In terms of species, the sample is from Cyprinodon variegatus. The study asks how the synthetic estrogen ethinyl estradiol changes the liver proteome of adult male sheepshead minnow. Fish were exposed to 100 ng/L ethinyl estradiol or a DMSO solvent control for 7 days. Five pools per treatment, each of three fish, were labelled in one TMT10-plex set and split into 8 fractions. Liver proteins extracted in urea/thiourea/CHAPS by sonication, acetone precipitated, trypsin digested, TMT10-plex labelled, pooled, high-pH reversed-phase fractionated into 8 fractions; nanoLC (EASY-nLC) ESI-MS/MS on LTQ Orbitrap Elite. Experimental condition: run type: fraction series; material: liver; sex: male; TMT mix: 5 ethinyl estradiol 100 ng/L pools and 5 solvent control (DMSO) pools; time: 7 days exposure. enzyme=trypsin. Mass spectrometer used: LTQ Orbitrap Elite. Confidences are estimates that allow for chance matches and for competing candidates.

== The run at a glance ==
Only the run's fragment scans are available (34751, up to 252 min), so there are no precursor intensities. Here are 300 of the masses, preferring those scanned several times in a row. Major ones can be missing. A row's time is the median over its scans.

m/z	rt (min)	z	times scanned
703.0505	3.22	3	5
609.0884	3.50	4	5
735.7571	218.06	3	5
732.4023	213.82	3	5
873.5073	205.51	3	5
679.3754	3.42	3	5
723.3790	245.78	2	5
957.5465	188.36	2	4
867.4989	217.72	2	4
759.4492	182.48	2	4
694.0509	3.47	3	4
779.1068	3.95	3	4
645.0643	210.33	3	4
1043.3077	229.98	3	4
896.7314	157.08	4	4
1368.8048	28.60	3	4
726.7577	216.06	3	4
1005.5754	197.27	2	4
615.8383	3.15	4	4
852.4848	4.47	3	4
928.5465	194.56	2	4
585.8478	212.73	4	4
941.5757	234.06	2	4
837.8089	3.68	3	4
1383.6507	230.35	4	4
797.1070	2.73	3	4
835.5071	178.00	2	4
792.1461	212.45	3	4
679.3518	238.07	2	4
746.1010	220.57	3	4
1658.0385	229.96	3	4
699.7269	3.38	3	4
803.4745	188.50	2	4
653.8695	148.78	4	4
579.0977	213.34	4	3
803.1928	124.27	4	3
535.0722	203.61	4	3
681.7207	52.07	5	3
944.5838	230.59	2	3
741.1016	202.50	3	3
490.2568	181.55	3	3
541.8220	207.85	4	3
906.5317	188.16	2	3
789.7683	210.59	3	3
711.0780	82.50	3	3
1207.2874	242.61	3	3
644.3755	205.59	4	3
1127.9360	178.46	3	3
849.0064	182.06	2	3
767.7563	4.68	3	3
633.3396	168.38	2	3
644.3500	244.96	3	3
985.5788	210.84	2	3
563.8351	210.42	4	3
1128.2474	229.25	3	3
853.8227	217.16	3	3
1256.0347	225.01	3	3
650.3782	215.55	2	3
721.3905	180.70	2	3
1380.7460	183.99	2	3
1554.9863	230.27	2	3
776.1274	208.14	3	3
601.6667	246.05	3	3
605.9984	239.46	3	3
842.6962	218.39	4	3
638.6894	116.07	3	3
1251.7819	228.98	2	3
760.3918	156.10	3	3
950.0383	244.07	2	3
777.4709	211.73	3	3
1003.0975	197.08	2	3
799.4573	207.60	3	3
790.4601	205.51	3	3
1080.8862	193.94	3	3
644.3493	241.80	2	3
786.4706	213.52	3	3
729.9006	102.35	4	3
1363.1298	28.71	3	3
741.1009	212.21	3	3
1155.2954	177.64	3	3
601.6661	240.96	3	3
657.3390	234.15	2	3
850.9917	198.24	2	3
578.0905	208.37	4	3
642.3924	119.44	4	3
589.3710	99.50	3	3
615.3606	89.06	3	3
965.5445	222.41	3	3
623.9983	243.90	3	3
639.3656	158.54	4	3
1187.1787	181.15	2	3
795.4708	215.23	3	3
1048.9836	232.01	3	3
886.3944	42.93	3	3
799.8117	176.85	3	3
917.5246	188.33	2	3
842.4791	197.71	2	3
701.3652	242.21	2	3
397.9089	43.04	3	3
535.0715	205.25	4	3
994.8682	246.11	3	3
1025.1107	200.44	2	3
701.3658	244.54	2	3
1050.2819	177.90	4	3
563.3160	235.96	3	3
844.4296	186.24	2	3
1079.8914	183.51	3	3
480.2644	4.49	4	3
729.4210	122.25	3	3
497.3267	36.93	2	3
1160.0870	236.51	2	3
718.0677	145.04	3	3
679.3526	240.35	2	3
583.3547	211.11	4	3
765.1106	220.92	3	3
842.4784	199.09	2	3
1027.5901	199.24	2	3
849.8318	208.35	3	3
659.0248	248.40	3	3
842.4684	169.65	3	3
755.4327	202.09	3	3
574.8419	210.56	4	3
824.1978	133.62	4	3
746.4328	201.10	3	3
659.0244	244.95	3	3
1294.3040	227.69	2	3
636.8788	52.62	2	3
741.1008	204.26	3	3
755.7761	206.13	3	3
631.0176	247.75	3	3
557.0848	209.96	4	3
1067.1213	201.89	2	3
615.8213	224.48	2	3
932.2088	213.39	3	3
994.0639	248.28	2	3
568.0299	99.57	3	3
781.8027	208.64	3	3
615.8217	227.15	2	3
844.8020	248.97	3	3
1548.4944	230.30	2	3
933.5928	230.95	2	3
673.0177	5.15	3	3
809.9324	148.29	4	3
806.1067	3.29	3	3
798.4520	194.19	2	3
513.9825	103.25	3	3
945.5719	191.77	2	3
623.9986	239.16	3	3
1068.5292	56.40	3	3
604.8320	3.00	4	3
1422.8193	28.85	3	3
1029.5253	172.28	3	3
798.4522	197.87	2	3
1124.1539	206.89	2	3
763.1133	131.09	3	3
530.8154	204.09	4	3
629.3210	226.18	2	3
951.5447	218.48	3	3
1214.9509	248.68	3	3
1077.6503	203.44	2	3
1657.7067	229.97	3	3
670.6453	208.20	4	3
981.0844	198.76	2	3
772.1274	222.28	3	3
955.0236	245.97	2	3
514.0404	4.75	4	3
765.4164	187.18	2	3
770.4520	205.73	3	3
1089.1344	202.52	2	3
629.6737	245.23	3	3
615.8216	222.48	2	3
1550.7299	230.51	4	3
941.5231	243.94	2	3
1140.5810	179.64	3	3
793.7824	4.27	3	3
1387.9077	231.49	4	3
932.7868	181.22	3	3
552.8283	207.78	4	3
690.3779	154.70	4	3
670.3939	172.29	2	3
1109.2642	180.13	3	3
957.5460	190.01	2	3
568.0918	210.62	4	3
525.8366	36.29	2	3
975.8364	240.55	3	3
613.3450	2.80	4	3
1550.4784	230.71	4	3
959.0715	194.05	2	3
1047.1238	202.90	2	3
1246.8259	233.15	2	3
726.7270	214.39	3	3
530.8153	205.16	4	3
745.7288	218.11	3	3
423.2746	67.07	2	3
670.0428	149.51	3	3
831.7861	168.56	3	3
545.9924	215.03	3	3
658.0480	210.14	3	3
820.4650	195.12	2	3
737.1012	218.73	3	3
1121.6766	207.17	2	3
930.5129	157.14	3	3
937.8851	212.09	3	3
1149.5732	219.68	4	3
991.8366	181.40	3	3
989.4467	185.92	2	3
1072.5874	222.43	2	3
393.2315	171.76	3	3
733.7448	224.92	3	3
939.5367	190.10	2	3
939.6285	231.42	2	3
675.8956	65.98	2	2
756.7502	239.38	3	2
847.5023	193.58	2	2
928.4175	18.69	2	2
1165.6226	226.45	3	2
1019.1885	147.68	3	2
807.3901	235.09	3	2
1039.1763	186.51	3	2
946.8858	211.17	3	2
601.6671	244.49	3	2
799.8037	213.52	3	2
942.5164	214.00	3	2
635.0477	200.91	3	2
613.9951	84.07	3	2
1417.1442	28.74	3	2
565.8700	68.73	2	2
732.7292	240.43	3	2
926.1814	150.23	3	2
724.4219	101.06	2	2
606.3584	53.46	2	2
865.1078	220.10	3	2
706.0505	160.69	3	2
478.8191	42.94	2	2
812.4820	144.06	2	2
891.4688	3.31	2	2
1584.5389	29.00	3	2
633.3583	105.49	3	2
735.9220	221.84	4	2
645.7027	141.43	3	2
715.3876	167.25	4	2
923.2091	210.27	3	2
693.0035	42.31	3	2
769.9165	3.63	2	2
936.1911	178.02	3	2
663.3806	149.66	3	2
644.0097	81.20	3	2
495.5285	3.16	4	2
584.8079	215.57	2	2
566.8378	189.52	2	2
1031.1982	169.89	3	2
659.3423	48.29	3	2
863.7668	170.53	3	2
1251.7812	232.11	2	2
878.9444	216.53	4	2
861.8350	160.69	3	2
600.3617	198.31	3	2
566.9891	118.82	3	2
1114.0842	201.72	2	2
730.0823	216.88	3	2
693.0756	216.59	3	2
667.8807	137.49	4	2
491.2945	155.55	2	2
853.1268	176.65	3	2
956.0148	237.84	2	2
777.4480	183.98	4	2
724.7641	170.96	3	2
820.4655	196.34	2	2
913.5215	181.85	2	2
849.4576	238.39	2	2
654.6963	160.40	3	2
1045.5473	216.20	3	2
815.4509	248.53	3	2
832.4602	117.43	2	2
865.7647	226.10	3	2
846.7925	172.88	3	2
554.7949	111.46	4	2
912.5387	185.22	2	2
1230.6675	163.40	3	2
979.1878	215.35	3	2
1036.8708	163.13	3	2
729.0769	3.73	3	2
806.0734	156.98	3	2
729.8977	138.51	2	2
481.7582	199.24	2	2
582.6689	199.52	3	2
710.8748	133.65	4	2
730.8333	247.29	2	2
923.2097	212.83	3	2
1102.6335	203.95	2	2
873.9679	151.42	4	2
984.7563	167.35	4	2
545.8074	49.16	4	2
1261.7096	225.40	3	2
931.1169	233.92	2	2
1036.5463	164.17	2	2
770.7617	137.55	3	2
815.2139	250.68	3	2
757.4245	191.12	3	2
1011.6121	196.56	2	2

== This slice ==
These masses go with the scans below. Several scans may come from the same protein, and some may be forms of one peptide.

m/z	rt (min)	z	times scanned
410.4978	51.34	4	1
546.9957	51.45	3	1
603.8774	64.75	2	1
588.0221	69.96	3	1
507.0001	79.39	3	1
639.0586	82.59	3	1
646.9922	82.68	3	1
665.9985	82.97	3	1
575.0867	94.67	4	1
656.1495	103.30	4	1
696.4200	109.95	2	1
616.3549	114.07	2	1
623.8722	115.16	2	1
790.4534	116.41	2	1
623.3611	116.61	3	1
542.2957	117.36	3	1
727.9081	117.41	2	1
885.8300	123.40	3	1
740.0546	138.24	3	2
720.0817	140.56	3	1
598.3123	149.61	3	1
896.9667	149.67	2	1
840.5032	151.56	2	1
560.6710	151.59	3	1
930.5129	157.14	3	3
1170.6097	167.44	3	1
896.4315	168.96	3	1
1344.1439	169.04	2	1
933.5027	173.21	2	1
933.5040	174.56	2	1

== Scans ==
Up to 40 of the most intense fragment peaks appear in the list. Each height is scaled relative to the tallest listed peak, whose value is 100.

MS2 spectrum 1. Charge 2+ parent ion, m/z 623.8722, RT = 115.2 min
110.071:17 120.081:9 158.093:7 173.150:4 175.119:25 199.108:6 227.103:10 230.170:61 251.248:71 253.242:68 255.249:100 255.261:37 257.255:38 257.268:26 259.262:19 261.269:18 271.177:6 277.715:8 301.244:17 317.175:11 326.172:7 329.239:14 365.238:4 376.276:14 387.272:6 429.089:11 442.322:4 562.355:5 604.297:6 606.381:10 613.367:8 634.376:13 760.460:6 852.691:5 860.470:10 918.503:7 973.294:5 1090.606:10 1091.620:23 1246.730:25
Putative peptide: [TMT6plex]-VFGTPEVLR [98%]
Protein: a variant or close relative of EH-domain containing 3 (A0A3Q2FYR2)
Fragment matches: 175.12: y_1; 387.27: y_3; 613.37: y_5; 918.50: y_8; 329.24: b_1; 634.38: b_4; 860.47: b_6; 158.09: y_1-NH3; 271.18: y_2-NH3; 301.24: a_1; 606.38: a_4; 1246.73: prec; 120.08: Imm-F; 230.17: intact tag

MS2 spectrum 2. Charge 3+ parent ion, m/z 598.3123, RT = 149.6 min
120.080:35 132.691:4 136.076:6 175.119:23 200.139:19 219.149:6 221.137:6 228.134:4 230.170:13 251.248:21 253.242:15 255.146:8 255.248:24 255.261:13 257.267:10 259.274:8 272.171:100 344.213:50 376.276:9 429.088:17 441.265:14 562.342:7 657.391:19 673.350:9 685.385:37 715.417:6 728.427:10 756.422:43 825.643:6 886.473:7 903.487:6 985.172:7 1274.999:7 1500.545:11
Putative peptide: [TMT6plex]-GGPPFAFVQFEDPR [99%]
Protein: Splicing factor, arginine/serine-rich 1 (SRSF1, A0A3Q2FIT6)
Fragment matches: 175.12: y_1; 272.17: y_2; 344.21: b_2; 441.27: b_3; 685.39: b_5; 756.42: b_6; 903.49: b_7; 255.15: y_2-NH3; 657.39: a_5; 728.43: a_6; 200.14: VQ-CO internal; 228.13: VQ internal; 120.08: Imm-F; 230.17: intact tag

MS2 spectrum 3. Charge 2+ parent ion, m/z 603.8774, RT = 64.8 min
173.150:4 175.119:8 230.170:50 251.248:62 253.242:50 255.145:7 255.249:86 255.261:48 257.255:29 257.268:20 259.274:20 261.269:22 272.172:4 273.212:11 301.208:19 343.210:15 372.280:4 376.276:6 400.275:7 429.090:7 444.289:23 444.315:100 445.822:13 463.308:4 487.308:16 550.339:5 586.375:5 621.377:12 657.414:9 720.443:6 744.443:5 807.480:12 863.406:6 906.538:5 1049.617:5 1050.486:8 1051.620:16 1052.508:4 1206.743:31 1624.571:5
Putative peptide: [TMT6plex]-AVSVASSK[TMT6plex] [99%]
Protein: Sialic acid acetylesterase (A0A3Q2DCX3)
Fragment matches: 376.28: y_1; 463.31: y_2; 550.34: y_3; 621.38: y_4; 720.44: y_5; 807.48: y_6; 906.54: y_7; 301.21: b_1; 400.28: b_2; 487.31: b_3; 586.38: b_4; 657.41: b_5; 744.44: b_6; 273.21: a_1; 372.28: a_2; 1206.74: prec; 230.17: intact tag

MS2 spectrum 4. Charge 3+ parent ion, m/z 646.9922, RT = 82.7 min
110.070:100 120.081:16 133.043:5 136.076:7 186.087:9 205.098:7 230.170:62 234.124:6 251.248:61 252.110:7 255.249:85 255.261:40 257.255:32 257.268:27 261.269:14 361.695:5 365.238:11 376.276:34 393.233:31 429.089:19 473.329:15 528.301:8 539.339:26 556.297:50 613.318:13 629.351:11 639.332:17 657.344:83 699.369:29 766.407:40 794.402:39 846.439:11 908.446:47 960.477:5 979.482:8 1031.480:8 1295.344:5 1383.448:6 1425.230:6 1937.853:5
Putative peptide: [TMT6plex]-YYTHNANFC[Carbamidomethyl]YK[TMT6plex] [99%]
Protein: Sorbitol dehydrogenase (A0A3Q2EBA6)
Fragment matches: 376.28: y_1; 539.34: y_2; 699.37: y_3; 846.44: y_4; 960.48: y_5; 393.23: b_1; 556.30: b_2; 657.34: b_3; 794.40: b_4; 908.45: b_5; 979.48: b_6; 639.33: b_3-H2O; 365.24: a_1; 528.30: a_2; 629.35: a_3; 766.41: a_4; 186.09: NA internal; 252.11: HN internal; 110.07: Imm-H; 120.08: Imm-F; 133.04: Imm-C(cam); 136.08: Imm-Y; 230.17: intact tag

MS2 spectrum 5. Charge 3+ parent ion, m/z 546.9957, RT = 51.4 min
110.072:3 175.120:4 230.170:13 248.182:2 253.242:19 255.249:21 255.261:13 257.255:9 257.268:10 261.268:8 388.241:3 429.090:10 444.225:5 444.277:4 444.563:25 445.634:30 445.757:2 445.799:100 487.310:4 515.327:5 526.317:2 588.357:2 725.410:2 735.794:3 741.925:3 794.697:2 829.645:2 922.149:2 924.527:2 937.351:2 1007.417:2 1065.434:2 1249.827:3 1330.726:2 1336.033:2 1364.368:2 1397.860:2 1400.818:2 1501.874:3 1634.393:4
Putative peptide: [TMT6plex]-SAVTHLK[TMT6plex]PGDR [85%]
Protein: Sorbitol dehydrogenase (A0A3Q2EBA6)
Fragment matches: 175.12: y_1; 444.23: y_4; 526.32: y_7^2+; 388.24: b_2; 487.31: b_3; 588.36: b_4; 725.41: b_5; 110.07: Imm-H; 230.17: intact tag

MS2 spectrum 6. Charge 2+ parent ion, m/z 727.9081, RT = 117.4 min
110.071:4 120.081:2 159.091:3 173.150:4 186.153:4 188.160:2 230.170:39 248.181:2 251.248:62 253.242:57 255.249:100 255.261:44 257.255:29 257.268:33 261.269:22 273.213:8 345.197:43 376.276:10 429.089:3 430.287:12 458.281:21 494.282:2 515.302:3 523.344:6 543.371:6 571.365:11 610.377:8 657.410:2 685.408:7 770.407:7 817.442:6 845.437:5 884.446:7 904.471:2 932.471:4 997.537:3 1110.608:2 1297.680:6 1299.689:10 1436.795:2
Putative peptide: [TMT6plex]-DLLNC[Carbamidomethyl]SFK[TMT6plex] [99%]
Protein: Nicotinamide phosphoribosyltransferase (A0A3Q2C6D6)
Fragment matches: 376.28: y_1; 523.34: y_2; 610.38: y_3; 770.41: y_4; 884.45: y_5; 997.54: y_6; 1110.61: y_7; 345.20: b_1; 458.28: b_2; 571.37: b_3; 685.41: b_4; 845.44: b_5; 932.47: b_6; 430.29: a_2; 543.37: a_3; 657.41: a_4; 817.44: a_5; 904.47: a_6; 120.08: Imm-F; 230.17: intact tag

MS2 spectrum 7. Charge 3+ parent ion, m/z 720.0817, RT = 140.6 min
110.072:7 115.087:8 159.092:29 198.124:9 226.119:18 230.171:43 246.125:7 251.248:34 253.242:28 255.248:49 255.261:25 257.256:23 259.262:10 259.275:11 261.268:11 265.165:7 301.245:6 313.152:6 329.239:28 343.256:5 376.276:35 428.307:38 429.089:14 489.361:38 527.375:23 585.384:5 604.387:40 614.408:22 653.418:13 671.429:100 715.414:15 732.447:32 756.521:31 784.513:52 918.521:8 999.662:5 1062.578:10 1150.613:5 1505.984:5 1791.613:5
Putative peptide: [TMT6plex]-VVVSGLPQSGSWQDLK[TMT6plex] [99%]
Protein: Splicing factor, arginine/serine-rich 1 (SRSF1, A0A3Q2FIT6)
Fragment matches: 376.28: y_1; 489.36: y_2; 604.39: y_3; 732.45: y_4; 918.52: y_5; 1062.58: y_7; 329.24: b_1; 428.31: b_2; 527.38: b_3; 614.41: b_4; 671.43: b_5; 784.51: b_6; 715.41: y_4-NH3; 653.42: b_5-H2O; 301.25: a_1; 756.52: a_6; 198.12: PQ-CO internal; 226.12: PQ internal; 313.15: PQS internal; 159.09: Imm-W; 230.17: intact tag

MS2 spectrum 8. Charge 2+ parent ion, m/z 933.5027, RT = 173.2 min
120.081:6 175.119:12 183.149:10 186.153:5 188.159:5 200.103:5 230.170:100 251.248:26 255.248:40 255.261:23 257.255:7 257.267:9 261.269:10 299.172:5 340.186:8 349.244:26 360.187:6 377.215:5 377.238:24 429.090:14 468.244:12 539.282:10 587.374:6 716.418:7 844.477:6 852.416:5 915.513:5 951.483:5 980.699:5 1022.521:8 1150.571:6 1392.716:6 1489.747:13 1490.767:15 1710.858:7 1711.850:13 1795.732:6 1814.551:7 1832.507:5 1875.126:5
Putative peptide: [TMT6plex]-FPLEQAVQAFETTR [99%]
Protein: Sorbitol dehydrogenase (A0A3Q2EBA6)
Fragment matches: 175.12: y_1; 377.22: y_3; 852.42: y_7; 951.48: y_8; 1022.52: y_9; 1150.57: y_10; 1392.72: y_12; 1489.75: y_13; 377.24: b_1; 587.37: b_3; 716.42: b_4; 844.48: b_5; 915.51: b_6; 360.19: y_3-NH3; 349.24: a_1; 299.17: QAV internal; 340.19: PLE internal; 468.24: PLEQ internal; 539.28: PLEQA internal; 120.08: Imm-F; 230.17: intact tag

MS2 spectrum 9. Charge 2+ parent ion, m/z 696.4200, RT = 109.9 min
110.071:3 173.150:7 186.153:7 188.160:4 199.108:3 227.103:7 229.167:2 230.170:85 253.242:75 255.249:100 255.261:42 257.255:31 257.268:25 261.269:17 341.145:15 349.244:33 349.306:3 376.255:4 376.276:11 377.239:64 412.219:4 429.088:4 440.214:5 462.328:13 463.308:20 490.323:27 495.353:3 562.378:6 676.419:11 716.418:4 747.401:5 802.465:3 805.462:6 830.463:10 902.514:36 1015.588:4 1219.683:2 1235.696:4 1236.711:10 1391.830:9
Putative peptide: [TMT6plex]-FLPENVSK[TMT6plex] [99%]
Protein: aromatase (A0A3Q2D765)
Fragment matches: 376.28: y_1; 463.31: y_2; 562.38: y_3; 676.42: y_4; 805.46: y_5; 902.51: y_6; 377.24: b_1; 490.32: b_2; 716.42: b_4; 830.46: b_5; 349.24: a_1; 462.33: a_2; 802.47: a_5; 1391.83: prec; 341.15: PEN internal; 440.21: PENV internal; 230.17: intact tag

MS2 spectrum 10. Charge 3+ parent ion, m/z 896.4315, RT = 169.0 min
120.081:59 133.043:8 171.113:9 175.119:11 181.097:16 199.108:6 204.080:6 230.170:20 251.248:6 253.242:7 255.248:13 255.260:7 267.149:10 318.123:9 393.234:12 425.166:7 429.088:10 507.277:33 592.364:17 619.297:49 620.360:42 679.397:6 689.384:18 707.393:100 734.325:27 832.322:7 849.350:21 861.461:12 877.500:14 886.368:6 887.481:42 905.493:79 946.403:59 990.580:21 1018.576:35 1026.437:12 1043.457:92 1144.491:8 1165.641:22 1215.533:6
Putative peptide: [TMT6plex]-YNLSPTIFFC[Carbamidomethyl]ATPPDDGNLC[Carbamidomethyl]R [99%]
Protein: Sorbitol dehydrogenase (A0A3Q2EBA6)
Fragment matches: 175.12: y_1; 619.30: y_5; 734.33: y_6; 849.35: y_7; 946.40: y_8; 1043.46: y_9; 1215.53: y_11; 393.23: b_1; 507.28: b_2; 620.36: b_3; 707.39: b_4; 905.49: b_6; 1018.58: b_7; 1165.64: b_8; 318.12: y_2-NH3; 832.32: y_7-NH3; 1026.44: y_9-NH3; 689.38: b_4-H2O; 887.48: b_6-H2O; 592.36: a_3; 679.40: a_4; 877.50: a_6; 990.58: a_7; 171.11: PT-CO internal; 181.10: PT-H2O internal; 199.11: PT internal; 425.17: PPDD internal; 120.08: Imm-F; 133.04: Imm-C(cam); 230.17: intact tag

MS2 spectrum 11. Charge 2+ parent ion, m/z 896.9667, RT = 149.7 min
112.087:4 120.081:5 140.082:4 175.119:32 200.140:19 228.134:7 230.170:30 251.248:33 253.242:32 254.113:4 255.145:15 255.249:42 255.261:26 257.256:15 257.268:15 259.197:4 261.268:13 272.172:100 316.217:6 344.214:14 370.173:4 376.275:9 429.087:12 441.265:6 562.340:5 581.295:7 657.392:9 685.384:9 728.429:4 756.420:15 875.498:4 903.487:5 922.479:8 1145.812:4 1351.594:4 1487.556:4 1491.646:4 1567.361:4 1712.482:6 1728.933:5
The same neutral mass as scan 2, in a different charge state and at about the same time. The peaks in common include that scan's b_2, b_3, b_5, b_6, b_7, y_1 and y_2.
Putative peptide: [TMT6plex]-GGPPFAFVQFEDPR [99%]
Protein: Splicing factor, arginine/serine-rich 1 (SRSF1, A0A3Q2FIT6)
Fragment matches: 175.12: y_1; 272.17: y_2; 344.21: b_2; 441.27: b_3; 685.38: b_5; 756.42: b_6; 903.49: b_7; 255.15: y_2-NH3; 370.17: y_3-NH3; 259.20: a_1; 316.22: a_2; 657.39: a_5; 728.43: a_6; 875.50: a_7; 112.09: Imm-R-NH3; 120.08: Imm-F; 230.17: intact tag

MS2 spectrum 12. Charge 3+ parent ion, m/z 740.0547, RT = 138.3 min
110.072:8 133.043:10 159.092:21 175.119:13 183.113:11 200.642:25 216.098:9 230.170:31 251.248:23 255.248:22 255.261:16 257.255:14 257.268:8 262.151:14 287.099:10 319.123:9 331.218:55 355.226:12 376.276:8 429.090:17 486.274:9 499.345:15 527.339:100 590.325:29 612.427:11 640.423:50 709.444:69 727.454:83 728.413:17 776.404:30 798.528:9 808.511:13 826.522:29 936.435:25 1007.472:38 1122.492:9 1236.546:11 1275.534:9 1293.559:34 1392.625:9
Putative peptide: [TMT6plex]-TPVISVVGNDAC[Carbamidomethyl]WSQISR [99%]
Protein: 2-hydroxyacyl-CoA lyase 2 (A0A3Q2DE02)
Fragment matches: 175.12: y_1; 262.15: y_2; 590.33: y_5; 776.40: y_6; 936.44: y_7; 1007.47: y_8; 1122.49: y_9; 1236.55: y_10; 1293.56: y_11; 1392.63: y_12; 331.22: b_1; 527.34: b_3; 640.42: b_4; 727.45: b_5; 826.52: b_6; 709.44: b_5-H2O; 808.51: b_6-H2O; 499.35: a_3; 612.43: a_4; 798.53: a_6; 216.10: SQ internal; 287.10: GND internal; 133.04: Imm-C(cam); 159.09: Imm-W; 230.17: intact tag

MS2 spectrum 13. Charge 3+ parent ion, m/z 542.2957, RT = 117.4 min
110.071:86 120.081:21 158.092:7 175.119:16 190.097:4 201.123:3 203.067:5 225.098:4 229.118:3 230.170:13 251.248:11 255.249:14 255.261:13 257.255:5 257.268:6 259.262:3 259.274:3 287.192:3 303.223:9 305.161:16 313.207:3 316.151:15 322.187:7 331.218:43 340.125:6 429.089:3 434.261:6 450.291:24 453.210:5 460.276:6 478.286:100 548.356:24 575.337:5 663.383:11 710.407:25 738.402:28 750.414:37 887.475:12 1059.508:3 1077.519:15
Putative peptide: [TMT6plex]-TFPYHSDLIFR [99%]
Protein: aromatase (A0A3Q2D765)
Fragment matches: 175.12: y_1; 322.19: y_2; 548.36: y_4; 663.38: y_5; 750.41: y_6; 887.48: y_7; 331.22: b_1; 478.29: b_2; 575.34: b_3; 738.40: b_4; 1077.52: b_7; 158.09: y_1-NH3; 305.16: y_2-NH3; 460.28: b_2-H2O; 1059.51: b_7-H2O; 303.22: a_1; 450.29: a_2; 710.41: a_4; 201.12: DL-CO internal; 203.07: SD internal; 225.10: HS internal; 229.12: DL internal; 316.15: SDL internal; 340.13: HSD internal; 453.21: HSDL internal; 110.07: Imm-H; 120.08: Imm-F; 230.17: intact tag

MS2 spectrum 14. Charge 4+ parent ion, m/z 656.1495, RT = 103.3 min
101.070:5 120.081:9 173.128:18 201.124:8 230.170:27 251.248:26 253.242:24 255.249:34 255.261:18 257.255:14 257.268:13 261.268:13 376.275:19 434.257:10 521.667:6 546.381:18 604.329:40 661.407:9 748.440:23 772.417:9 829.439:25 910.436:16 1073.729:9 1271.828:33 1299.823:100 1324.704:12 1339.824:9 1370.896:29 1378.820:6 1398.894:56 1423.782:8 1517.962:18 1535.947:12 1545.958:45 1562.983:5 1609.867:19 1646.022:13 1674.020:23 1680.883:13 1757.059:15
Putative peptide: [TMT6plex]-K[TMT6plex]K[TMT6plex]EPEVFQTVSDGLK[TMT6plex] [99%]
Protein: EH-domain containing 3 (A0A3Q2FYR2)
Fragment matches: 376.28: y_1; 546.38: y_3; 661.41: y_4; 748.44: y_5; 1073.73: b_3; 1299.82: b_5; 1398.89: b_6; 1545.96: b_7; 1674.02: b_8; 1757.06: b_9-H2O; 1271.83: a_5; 1370.90: a_6; 1517.96: a_7; 1646.02: a_8; 173.13: TV-CO internal; 201.12: TV internal; 101.07: Imm-Q; 120.08: Imm-F; 230.17: intact tag

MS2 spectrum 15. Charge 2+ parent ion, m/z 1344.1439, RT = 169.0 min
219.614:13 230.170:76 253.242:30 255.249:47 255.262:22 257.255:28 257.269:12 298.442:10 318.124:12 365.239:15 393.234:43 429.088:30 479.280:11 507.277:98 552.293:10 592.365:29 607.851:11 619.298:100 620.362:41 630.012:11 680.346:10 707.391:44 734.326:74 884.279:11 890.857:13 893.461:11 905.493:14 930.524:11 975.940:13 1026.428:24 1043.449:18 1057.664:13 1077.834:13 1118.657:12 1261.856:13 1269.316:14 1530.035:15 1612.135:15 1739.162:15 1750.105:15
Same neutral mass as scan 10, at another charge and at about the same time. Shared peaks include that scan's b_1, b_2, b_3, b_4, b_6, y_5, y_6 and y_9.
Putative peptide: [TMT6plex]-YNLSPTIFFC[Carbamidomethyl]ATPPDDGNLC[Carbamidomethyl]R [90%]
Protein: Sorbitol dehydrogenase (A0A3Q2EBA6)
Fragment matches: 619.30: y_5; 734.33: y_6; 1043.45: y_9; 393.23: b_1; 507.28: b_2; 620.36: b_3; 707.39: b_4; 905.49: b_6; 318.12: y_2-NH3; 1026.43: y_9-NH3; 365.24: a_1; 479.28: a_2; 592.37: a_3; 230.17: intact tag

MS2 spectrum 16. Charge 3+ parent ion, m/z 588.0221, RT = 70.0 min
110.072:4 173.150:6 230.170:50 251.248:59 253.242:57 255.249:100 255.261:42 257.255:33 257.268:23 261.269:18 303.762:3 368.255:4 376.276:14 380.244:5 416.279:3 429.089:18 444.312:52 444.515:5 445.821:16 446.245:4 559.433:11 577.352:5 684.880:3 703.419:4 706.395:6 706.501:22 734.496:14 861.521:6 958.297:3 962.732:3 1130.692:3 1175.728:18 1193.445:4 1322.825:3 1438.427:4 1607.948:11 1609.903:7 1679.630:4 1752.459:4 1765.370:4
Putative peptide: [TMT6plex]-K[TMT6plex]FPPQENSK[TMT6plex] [80%]
Protein: Nicotinamide phosphoribosyltransferase (A0A3Q2C6D6), if the peptide is right
Fragment matches: 376.28: y_1; 577.35: y_3; 706.40: y_4; 734.50: b_2; 416.28: b_3^2+; 559.43: a_1; 706.50: a_2; 230.17: intact tag

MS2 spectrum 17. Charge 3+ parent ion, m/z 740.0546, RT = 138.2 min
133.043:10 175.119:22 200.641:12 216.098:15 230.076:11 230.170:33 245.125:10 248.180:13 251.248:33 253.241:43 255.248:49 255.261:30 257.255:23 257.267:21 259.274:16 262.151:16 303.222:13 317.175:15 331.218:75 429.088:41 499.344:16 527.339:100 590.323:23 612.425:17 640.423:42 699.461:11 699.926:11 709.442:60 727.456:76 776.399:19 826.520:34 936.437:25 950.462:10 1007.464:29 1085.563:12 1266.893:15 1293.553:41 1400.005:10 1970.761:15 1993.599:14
The same precursor as scan 12 and at about the same time. The peaks in common include scan 12's b_6, y_1, y_2, y_5, y_6, y_7, y_8 and y_11.
Putative peptide: [TMT6plex]-TPVISVVGNDAC[Carbamidomethyl]WSQISR [99%]
Protein: 2-hydroxyacyl-CoA lyase 2 (A0A3Q2DE02)
Fragment matches: 175.12: y_1; 262.15: y_2; 590.32: y_5; 776.40: y_6; 936.44: y_7; 1007.46: y_8; 1293.55: y_11; 331.22: b_1; 527.34: b_3; 640.42: b_4; 727.46: b_5; 826.52: b_6; 245.13: y_2-NH3; 709.44: b_5-H2O; 303.22: a_1; 499.34: a_3; 612.43: a_4; 699.46: a_5; 216.10: SQ internal; 230.08: ND internal; 133.04: Imm-C(cam); 230.17: intact tag

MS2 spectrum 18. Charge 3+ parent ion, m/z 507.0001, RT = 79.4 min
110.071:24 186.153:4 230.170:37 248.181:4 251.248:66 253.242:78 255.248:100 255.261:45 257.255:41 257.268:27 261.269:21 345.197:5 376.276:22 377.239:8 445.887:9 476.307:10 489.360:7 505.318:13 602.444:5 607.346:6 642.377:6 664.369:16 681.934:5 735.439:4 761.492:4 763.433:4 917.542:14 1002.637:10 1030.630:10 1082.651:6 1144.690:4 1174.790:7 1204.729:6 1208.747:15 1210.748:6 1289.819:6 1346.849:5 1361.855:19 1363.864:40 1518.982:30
Putative peptide: [TMT6plex]-DK[TMT6plex]SQLLK[TMT6plex] [90%]
Protein: 2-hydroxyacyl-CoA lyase 2 (A0A3Q2DE02)
Fragment matches: 376.28: y_1; 489.36: y_2; 602.44: y_3; 1174.79: y_6; 345.20: b_1; 917.54: b_4; 1030.63: b_5; 761.49: a_3; 1002.64: a_5; 1518.98: prec; 230.17: intact tag

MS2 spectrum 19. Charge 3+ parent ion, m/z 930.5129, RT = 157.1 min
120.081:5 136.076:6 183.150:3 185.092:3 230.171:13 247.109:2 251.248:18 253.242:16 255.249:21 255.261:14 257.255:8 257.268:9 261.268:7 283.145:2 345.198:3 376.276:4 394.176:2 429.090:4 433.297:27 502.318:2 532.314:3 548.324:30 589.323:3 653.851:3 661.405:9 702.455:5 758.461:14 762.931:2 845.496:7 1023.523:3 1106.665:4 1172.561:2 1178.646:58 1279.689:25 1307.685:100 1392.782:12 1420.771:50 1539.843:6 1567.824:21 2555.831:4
Putative peptide: [TMT6plex]-DK[TMT6plex]PTYDEIFYTLSPIN[Deamidated]GK[TMT6plex] [99%]
Protein: a variant or close relative of EH-domain containing 3 (A0A3Q2FYR2)
Fragment matches: 376.28: y_1; 433.30: y_2; 548.32: y_3; 661.41: y_4; 758.46: y_5; 845.50: y_6; 345.20: b_1; 702.46: b_2; 532.31: b_5^2+; 1178.65: b_6; 1307.69: b_7; 1420.77: b_8; 1279.69: a_7; 1392.78: a_8; 185.09: SP internal; 120.08: Imm-F; 136.08: Imm-Y; 230.17: intact tag

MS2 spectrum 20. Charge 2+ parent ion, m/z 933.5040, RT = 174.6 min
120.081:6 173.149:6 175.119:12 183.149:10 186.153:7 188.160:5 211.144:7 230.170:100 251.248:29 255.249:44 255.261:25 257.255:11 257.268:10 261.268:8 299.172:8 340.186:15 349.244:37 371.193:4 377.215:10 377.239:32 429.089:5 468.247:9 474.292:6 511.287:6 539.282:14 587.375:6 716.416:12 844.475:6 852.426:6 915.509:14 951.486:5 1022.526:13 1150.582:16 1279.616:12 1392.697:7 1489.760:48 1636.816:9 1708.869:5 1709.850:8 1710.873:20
The same precursor as scan 8. Recurring here: scan 8's b_6, y_1, y_3, y_7, y_8, y_9, y_10 and y_12.
Putative peptide: [TMT6plex]-FPLEQAVQAFETTR [99%]
Protein: Sorbitol dehydrogenase (A0A3Q2EBA6)
Fragment matches: 175.12: y_1; 377.22: y_3; 852.43: y_7; 951.49: y_8; 1022.53: y_9; 1150.58: y_10; 1279.62: y_11; 1392.70: y_12; 377.24: b_1; 474.29: b_2; 587.38: b_3; 716.42: b_4; 844.48: b_5; 915.51: b_6; 349.24: a_1; 183.15: PL-CO internal; 211.14: PL internal; 299.17: QAV internal; 340.19: PLE internal; 371.19: LEQ internal; 468.25: PLEQ internal; 539.28: PLEQA internal; 120.08: Imm-F; 230.17: intact tag

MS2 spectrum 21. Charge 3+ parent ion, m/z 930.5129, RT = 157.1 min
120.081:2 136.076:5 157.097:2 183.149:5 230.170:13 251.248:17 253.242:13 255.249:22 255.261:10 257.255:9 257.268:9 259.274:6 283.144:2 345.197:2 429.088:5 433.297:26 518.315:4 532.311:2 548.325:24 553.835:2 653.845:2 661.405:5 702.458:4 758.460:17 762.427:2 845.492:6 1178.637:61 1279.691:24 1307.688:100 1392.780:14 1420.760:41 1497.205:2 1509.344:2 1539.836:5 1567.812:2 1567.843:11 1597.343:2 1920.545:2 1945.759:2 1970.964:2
Same precursor as scan 19 and at about the same time. Shared peaks include that scan's b_6, b_7, b_8, y_2, y_3, y_4, y_5 and y_6.
Putative peptide: [TMT6plex]-DK[TMT6plex]PTYDEIFYTLSPIN[Deamidated]GK[TMT6plex] [99%]
Protein: a variant or close relative of EH-domain containing 3 (A0A3Q2FYR2)
Fragment matches: 433.30: y_2; 548.33: y_3; 661.41: y_4; 758.46: y_5; 845.49: y_6; 345.20: b_1; 702.46: b_2; 532.31: b_5^2+; 1178.64: b_6; 1307.69: b_7; 1420.76: b_8; 1567.84: b_9; 1279.69: a_7; 1392.78: a_8; 1539.84: a_9; 120.08: Imm-F; 136.08: Imm-Y; 230.17: intact tag

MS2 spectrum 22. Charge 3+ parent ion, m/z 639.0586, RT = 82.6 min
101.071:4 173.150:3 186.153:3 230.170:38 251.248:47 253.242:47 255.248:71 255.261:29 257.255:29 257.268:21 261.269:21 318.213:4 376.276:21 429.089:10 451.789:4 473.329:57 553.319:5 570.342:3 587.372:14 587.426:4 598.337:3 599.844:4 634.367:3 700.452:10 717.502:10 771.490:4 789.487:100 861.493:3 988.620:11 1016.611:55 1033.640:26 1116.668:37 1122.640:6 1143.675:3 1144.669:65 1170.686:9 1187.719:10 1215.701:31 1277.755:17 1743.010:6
Putative peptide: [TMT6plex]-K[TMT6plex]SDINQALNPK[TMT6plex] [99%]
Protein: Zinc finger protein 185-like (A0A3Q2GQT5)
Fragment matches: 376.28: y_1; 473.33: y_2; 587.37: y_3; 700.45: y_4; 771.49: y_5; 587.43: b_1; 789.49: b_3; 451.79: b_4^2+; 1016.61: b_5; 1144.67: b_6; 1215.70: b_7; 570.34: y_3-NH3; 599.84: b_7-NH3^2+; 988.62: a_5; 1116.67: a_6; 1187.72: a_7; 101.07: Imm-Q; 230.17: intact tag

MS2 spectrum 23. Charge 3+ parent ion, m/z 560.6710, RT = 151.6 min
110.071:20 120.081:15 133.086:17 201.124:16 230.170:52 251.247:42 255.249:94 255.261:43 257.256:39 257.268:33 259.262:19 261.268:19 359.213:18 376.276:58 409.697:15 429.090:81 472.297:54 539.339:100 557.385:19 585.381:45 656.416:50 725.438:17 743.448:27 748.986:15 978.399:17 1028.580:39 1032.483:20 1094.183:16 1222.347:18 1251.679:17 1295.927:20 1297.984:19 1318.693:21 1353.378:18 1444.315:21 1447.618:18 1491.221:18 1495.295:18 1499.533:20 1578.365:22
Putative peptide: [TMT6plex]-ELIASLGDIYK[TMT6plex] [99%]
Protein: EH-domain containing 3 (A0A3Q2FYR2)
Fragment matches: 376.28: y_1; 539.34: y_2; 359.21: b_1; 472.30: b_2; 585.38: b_3; 656.42: b_4; 743.45: b_5; 1028.58: b_8; 725.44: b_5-H2O; 557.39: a_3; 230.17: intact tag

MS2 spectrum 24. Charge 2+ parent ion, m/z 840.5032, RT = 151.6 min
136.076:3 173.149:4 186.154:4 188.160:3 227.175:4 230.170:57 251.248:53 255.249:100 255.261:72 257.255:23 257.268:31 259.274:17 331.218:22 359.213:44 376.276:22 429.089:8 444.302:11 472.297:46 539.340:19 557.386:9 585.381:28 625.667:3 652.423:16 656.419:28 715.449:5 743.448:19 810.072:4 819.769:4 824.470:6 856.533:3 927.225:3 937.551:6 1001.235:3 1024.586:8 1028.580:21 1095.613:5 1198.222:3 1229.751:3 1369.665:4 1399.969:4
Same neutral mass as scan 23, at another charge and at about the same time. The peaks in common include that scan's b_1, b_2, b_3, b_4, b_5, b_8, y_1 and y_2.
Putative peptide: [TMT6plex]-ELIASLGDIYK[TMT6plex] [99%]
Protein: EH-domain containing 3 (A0A3Q2FYR2)
Fragment matches: 376.28: y_1; 539.34: y_2; 652.42: y_3; 824.47: y_5; 937.55: y_6; 1024.59: y_7; 1095.61: y_8; 359.21: b_1; 472.30: b_2; 585.38: b_3; 656.42: b_4; 743.45: b_5; 856.53: b_6; 1028.58: b_8; 331.22: a_1; 444.30: a_2; 557.39: a_3; 715.45: a_5; 227.18: LI internal; 136.08: Imm-Y; 230.17: intact tag

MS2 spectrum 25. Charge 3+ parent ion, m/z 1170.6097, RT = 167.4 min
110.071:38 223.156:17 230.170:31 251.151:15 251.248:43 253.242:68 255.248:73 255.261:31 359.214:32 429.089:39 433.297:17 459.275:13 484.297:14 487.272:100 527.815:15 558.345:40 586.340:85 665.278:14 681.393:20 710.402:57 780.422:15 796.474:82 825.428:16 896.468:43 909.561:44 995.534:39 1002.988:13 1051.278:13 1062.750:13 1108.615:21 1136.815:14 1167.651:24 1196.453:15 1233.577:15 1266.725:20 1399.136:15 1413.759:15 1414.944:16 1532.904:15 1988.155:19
Putative peptide: [TMT6plex]-EQVPILGSNVAC[Carbamidomethyl]GLAFTDYHIVADGYGGK[TMT6plex] [90%]
Protein: 2-hydroxyacyl-CoA lyase 2 (A0A3Q2DE02)
Fragment matches: 433.30: y_2; 710.40: y_5; 825.43: y_6; 896.47: y_7; 995.53: y_8; 1108.62: y_9; 359.21: b_1; 487.27: b_2; 586.34: b_3; 796.47: b_5; 909.56: b_6; 1167.65: b_9; 1266.73: b_10; 459.28: a_2; 558.35: a_3; 223.16: HI-CO internal; 251.15: HI internal; 110.07: Imm-H; 230.17: intact tag

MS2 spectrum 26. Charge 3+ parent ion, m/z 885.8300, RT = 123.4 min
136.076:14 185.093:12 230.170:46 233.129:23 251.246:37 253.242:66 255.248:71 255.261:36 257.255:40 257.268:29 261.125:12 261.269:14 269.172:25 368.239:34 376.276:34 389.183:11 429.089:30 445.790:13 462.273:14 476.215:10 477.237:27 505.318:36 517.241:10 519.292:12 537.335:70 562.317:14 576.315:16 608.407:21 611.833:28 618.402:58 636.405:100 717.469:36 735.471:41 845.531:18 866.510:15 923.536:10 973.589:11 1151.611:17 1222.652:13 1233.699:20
Putative peptide: [TMT6plex]-LGHVVMGNNAISPYQQVIEK[TMT6plex] [99%]
Protein: Eukaryotic translation initiation factor 3 subunit E (EIF3E, A0A3Q2E2Y7)
Fragment matches: 376.28: y_1; 505.32: y_2; 618.40: y_3; 717.47: y_4; 845.53: y_5; 973.59: y_6; 1233.70: y_8; 537.34: b_3; 269.17: b_3^2+; 636.41: b_4; 735.47: b_5; 368.24: b_5^2+; 866.51: b_6; 923.54: b_7; 462.27: b_7^2+; 519.29: b_8^2+; 1151.61: b_9; 576.32: b_9^2+; 1222.65: b_10; 611.83: b_10^2+; 608.41: a_4; 185.09: SP internal; 233.13: PY-CO internal; 261.13: PY internal; 389.18: PYQ internal; 476.22: SPYQ internal; 517.24: PYQQ internal; 136.08: Imm-Y; 230.17: intact tag

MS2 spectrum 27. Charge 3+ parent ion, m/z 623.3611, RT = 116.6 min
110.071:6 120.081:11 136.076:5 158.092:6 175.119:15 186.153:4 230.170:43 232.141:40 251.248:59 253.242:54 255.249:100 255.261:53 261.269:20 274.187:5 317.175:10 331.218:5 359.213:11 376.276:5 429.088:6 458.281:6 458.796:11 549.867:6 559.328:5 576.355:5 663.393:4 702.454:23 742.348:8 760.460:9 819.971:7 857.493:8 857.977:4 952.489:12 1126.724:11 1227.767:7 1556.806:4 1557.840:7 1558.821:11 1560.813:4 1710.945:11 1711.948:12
Putative peptide: [TMT6plex]-EVTK[TMT6plex]PITFFDGR [99%]
Protein: aromatase (A0A3Q2D765)
Fragment matches: 175.12: y_1; 232.14: y_2; 742.35: y_6; 952.49: y_8; 359.21: b_1; 458.28: b_2; 559.33: b_3; 458.80: b_4^2+; 1126.72: b_6; 1227.77: b_7; 158.09: y_1-NH3; 331.22: a_1; 120.08: Imm-F; 230.17: intact tag

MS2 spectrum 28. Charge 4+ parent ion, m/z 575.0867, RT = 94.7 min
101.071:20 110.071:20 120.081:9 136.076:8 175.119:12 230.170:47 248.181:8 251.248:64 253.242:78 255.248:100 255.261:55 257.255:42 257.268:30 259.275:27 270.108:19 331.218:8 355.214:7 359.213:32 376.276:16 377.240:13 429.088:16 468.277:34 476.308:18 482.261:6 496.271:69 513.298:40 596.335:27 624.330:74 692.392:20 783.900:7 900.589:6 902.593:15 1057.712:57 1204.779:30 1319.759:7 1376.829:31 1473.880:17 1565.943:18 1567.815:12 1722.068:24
Putative peptide: [TMT6plex]-EHQISPGDFPNLK[TMT6plex]K[TMT6plex] [99%]
Protein: EH-domain containing 3 (A0A3Q2FYR2)
Fragment matches: 376.28: y_1; 1057.71: y_5; 1204.78: y_6; 1376.83: y_8; 1473.88: y_9; 359.21: b_1; 496.27: b_2; 624.33: b_3; 331.22: a_1; 468.28: a_2; 596.34: a_3; 270.11: PGD internal; 101.07: Imm-Q; 110.07: Imm-H; 120.08: Imm-F; 230.17: intact tag

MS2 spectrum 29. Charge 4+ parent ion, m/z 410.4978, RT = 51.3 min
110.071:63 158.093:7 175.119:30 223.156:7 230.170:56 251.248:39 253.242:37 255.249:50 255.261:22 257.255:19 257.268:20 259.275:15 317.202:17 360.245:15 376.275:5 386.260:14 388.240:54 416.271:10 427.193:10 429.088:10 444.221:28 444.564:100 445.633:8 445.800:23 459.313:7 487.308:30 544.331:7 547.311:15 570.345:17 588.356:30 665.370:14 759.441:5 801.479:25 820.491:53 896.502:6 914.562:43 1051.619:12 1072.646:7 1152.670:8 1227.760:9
Same neutral mass as scan 5, at another charge and at about the same time. The peaks in common include scan 5's b_2, b_3, b_4, y_1 and y_4.
Putative peptide: [TMT6plex]-SAVTHLK[TMT6plex]PGDR [99%]
Protein: Sorbitol dehydrogenase (A0A3Q2EBA6)
Fragment matches: 175.12: y_1; 444.22: y_4; 801.48: y_5; 914.56: y_6; 1051.62: y_7; 1152.67: y_8; 317.20: b_1; 388.24: b_2; 487.31: b_3; 588.36: b_4; 158.09: y_1-NH3; 427.19: y_4-NH3; 570.35: b_4-H2O; 820.49: b_6-H2O; 360.25: a_2; 459.31: a_3; 110.07: Imm-H; 230.17: intact tag

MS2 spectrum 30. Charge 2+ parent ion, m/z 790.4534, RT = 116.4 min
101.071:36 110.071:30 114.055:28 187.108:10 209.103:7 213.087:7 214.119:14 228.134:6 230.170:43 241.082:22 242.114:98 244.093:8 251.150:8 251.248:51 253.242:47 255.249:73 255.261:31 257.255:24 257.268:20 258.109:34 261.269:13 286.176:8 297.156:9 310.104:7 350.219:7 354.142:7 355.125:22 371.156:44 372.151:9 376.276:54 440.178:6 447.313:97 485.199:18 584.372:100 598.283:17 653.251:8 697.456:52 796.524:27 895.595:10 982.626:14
Putative peptide: [Acetyl]-AQENLSVVLHAK[TMT6plex] [99%]
Protein: Sorbitol dehydrogenase (A0A3Q2EBA6)
Fragment matches: 376.28: y_1; 447.31: y_2; 584.37: y_3; 697.46: y_4; 796.52: y_5; 895.60: y_6; 982.63: y_7; 114.06: b_1; 242.11: b_2; 371.16: b_3; 485.20: b_4; 598.28: b_5; 214.12: a_2; 187.11: SV internal; 209.10: HA internal; 228.13: NL internal; 244.09: EN internal; 251.15: LH internal; 258.11: QE internal; 286.18: SVV internal; 350.22: VLH internal; 354.14: QEN-H2O internal; 372.15: QEN internal; 101.07: Imm-Q; 110.07: Imm-H; 230.17: intact tag

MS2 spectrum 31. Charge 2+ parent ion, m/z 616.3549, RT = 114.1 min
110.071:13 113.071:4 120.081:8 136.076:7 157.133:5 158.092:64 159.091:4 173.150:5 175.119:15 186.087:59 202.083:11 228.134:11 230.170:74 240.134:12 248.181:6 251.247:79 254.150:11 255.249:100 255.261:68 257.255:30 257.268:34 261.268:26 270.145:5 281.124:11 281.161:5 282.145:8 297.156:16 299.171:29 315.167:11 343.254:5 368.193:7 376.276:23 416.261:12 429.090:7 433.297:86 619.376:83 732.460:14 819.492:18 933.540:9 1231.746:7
Putative peptide: NALNSLWGK[TMT6plex] [99%]
Protein: Eukaryotic translation initiation factor 3 subunit E (EIF3E, A0A3Q2E2Y7)
Fragment matches: 376.28: y_1; 433.30: y_2; 619.38: y_3; 732.46: y_4; 819.49: y_5; 933.54: y_6; 186.09: b_2; 299.17: b_3; 281.16: b_3-H2O; 282.15: b_3-NH3; 158.09: a_2; 202.08: NS internal; 228.13: LN internal; 297.16: LNS-H2O internal; 315.17: LNS internal; 159.09: Imm-W; 230.17: intact tag

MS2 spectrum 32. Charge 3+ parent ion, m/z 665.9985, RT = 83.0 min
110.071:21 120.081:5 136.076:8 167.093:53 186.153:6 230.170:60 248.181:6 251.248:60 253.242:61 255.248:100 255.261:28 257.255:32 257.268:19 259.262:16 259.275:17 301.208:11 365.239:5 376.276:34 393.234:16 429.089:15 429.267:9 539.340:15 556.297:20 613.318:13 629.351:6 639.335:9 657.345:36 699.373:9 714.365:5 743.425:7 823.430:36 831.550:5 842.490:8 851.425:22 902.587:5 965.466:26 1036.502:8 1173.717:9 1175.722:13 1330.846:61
Compared with scan 4, the neutral mass is about 57.02 Da heavier. The peaks in common include that scan's b_1, b_2, b_3, y_1, y_2 and y_3. Shifted by that mass: scan 4's b_4 to 851.43, b_5 to 965.47, b_6 to 1036.50.
Putative peptide: [TMT6plex]-YYTH[Carbamidomethyl]NANFC[Carbamidomethyl]YK[TMT6plex] [75%]
Protein: Sorbitol dehydrogenase (A0A3Q2EBA6), if the peptide is right
Fragment matches: 376.28: y_1; 539.34: y_2; 699.37: y_3; 393.23: b_1; 556.30: b_2; 657.35: b_3; 851.43: b_4; 965.47: b_5; 1036.50: b_6; 639.34: b_3-H2O; 365.24: a_1; 629.35: a_3; 823.43: a_4; 110.07: Imm-H; 120.08: Imm-F; 136.08: Imm-Y; 230.17: intact tag

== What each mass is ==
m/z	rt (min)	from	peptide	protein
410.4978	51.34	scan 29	[TMT6plex]-SAVTHLK[TMT6plex]PGDR	Sorbitol dehydrogenase (A0A3Q2EBA6)
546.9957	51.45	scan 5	[TMT6plex]-SAVTHLK[TMT6plex]PGDR	Sorbitol dehydrogenase (A0A3Q2EBA6)
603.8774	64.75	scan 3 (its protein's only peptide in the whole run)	[TMT6plex]-AVSVASSK[TMT6plex]	Sialic acid acetylesterase (A0A3Q2DCX3) (rests on one peptide)
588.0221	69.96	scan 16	[TMT6plex]-K[TMT6plex]FPPQENSK[TMT6plex] (uncertain)	Nicotinamide phosphoribosyltransferase (A0A3Q2C6D6), if the peptide is right
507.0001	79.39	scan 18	[TMT6plex]-DK[TMT6plex]SQLLK[TMT6plex]	2-hydroxyacyl-CoA lyase 2 (A0A3Q2DE02)
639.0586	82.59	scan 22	[TMT6plex]-K[TMT6plex]SDINQALNPK[TMT6plex]	Zinc finger protein 185-like (A0A3Q2GQT5)
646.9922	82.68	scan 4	[TMT6plex]-YYTHNANFC[Carbamidomethyl]YK[TMT6plex]	Sorbitol dehydrogenase (A0A3Q2EBA6)
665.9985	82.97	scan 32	[TMT6plex]-YYTH[Carbamidomethyl]NANFC[Carbamidomethyl]YK[TMT6plex] (uncertain)	Sorbitol dehydrogenase (A0A3Q2EBA6), if the peptide is right
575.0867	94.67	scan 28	[TMT6plex]-EHQISPGDFPNLK[TMT6plex]K[TMT6plex]	EH-domain containing 3 (A0A3Q2FYR2)
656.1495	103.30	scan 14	[TMT6plex]-K[TMT6plex]K[TMT6plex]EPEVFQTVSDGLK[TMT6plex]	EH-domain containing 3 (A0A3Q2FYR2)
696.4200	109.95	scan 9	[TMT6plex]-FLPENVSK[TMT6plex]	aromatase (A0A3Q2D765)
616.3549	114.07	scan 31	NALNSLWGK[TMT6plex]	EIF3E
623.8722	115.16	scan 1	[TMT6plex]-VFGTPEVLR	a variant or close relative of EH-domain containing 3 (A0A3Q2FYR2)
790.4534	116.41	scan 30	[Acetyl]-AQENLSVVLHAK[TMT6plex]	Sorbitol dehydrogenase (A0A3Q2EBA6)
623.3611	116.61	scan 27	[TMT6plex]-EVTK[TMT6plex]PITFFDGR	aromatase (A0A3Q2D765)
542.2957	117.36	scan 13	[TMT6plex]-TFPYHSDLIFR	aromatase (A0A3Q2D765)
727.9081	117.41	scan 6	[TMT6plex]-DLLNC[Carbamidomethyl]SFK[TMT6plex]	Nicotinamide phosphoribosyltransferase (A0A3Q2C6D6)
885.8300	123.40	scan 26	[TMT6plex]-LGHVVMGNNAISPYQQVIEK[TMT6plex]	EIF3E
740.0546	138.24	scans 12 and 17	[TMT6plex]-TPVISVVGNDAC[Carbamidomethyl]WSQISR	2-hydroxyacyl-CoA lyase 2 (A0A3Q2DE02)
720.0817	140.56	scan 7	[TMT6plex]-VVVSGLPQSGSWQDLK[TMT6plex]	SRSF1
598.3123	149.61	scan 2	[TMT6plex]-GGPPFAFVQFEDPR	SRSF1
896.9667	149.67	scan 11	[TMT6plex]-GGPPFAFVQFEDPR	SRSF1
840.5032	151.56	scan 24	[TMT6plex]-ELIASLGDIYK[TMT6plex]	EH-domain containing 3 (A0A3Q2FYR2)
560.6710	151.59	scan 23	[TMT6plex]-ELIASLGDIYK[TMT6plex]	EH-domain containing 3 (A0A3Q2FYR2)
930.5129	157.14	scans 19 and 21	[TMT6plex]-DK[TMT6plex]PTYDEIFYTLSPIN[Deamidated]GK[TMT6plex]	a variant or close relative of EH-domain containing 3 (A0A3Q2FYR2)
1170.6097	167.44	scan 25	[TMT6plex]-EQVPILGSNVAC[Carbamidomethyl]GLAFTDYHIVADGYGGK[TMT6plex]	2-hydroxyacyl-CoA lyase 2 (A0A3Q2DE02)
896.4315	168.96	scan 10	[TMT6plex]-YNLSPTIFFC[Carbamidomethyl]ATPPDDGNLC[Carbamidomethyl]R	Sorbitol dehydrogenase (A0A3Q2EBA6)
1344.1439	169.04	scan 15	[TMT6plex]-YNLSPTIFFC[Carbamidomethyl]ATPPDDGNLC[Carbamidomethyl]R	Sorbitol dehydrogenase (A0A3Q2EBA6)
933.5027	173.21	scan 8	[TMT6plex]-FPLEQAVQAFETTR	Sorbitol dehydrogenase (A0A3Q2EBA6)
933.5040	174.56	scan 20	[TMT6plex]-FPLEQAVQAFETTR	Sorbitol dehydrogenase (A0A3Q2EBA6)

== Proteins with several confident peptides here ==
- Scans 1, 14, 19, 21, 23, 24 and 28: 5 peptides of EH-domain containing 3 (A0A3Q2FYR2) or of its close relatives.
- Scans 2, 7 and 11: 2 peptides of Splicing factor, arginine/serine-rich 1 (SRSF1, A0A3Q2FIT6). These scans cover residues 51-64 and 124-139 of its 247 residues.
- Scans 4, 5, 8, 10, 15, 20, 29 and 30: 5 peptides of Sorbitol dehydrogenase (A0A3Q2EBA6). These scans cover residues 2-13, 77-87, 107-138 and 323-336 of its 354 residues. Scan 32 may belong here too.
- Scans 9, 13 and 27: 3 peptides of aromatase (A0A3Q2D765). These scans cover residues 234-244, 392-403 and 436-443 of its 515 residues.
- Scans 12, 17, 18 and 25: 3 peptides of 2-hydroxyacyl-CoA lyase 2 (A0A3Q2DE02). These scans cover residues 369-375 and 532-578 of its 625 residues.
- Scans 26 and 31: 2 peptides of Eukaryotic translation initiation factor 3 subunit E (EIF3E, A0A3Q2E2Y7). These scans cover residues 165-173 and 389-408 of its 442 residues.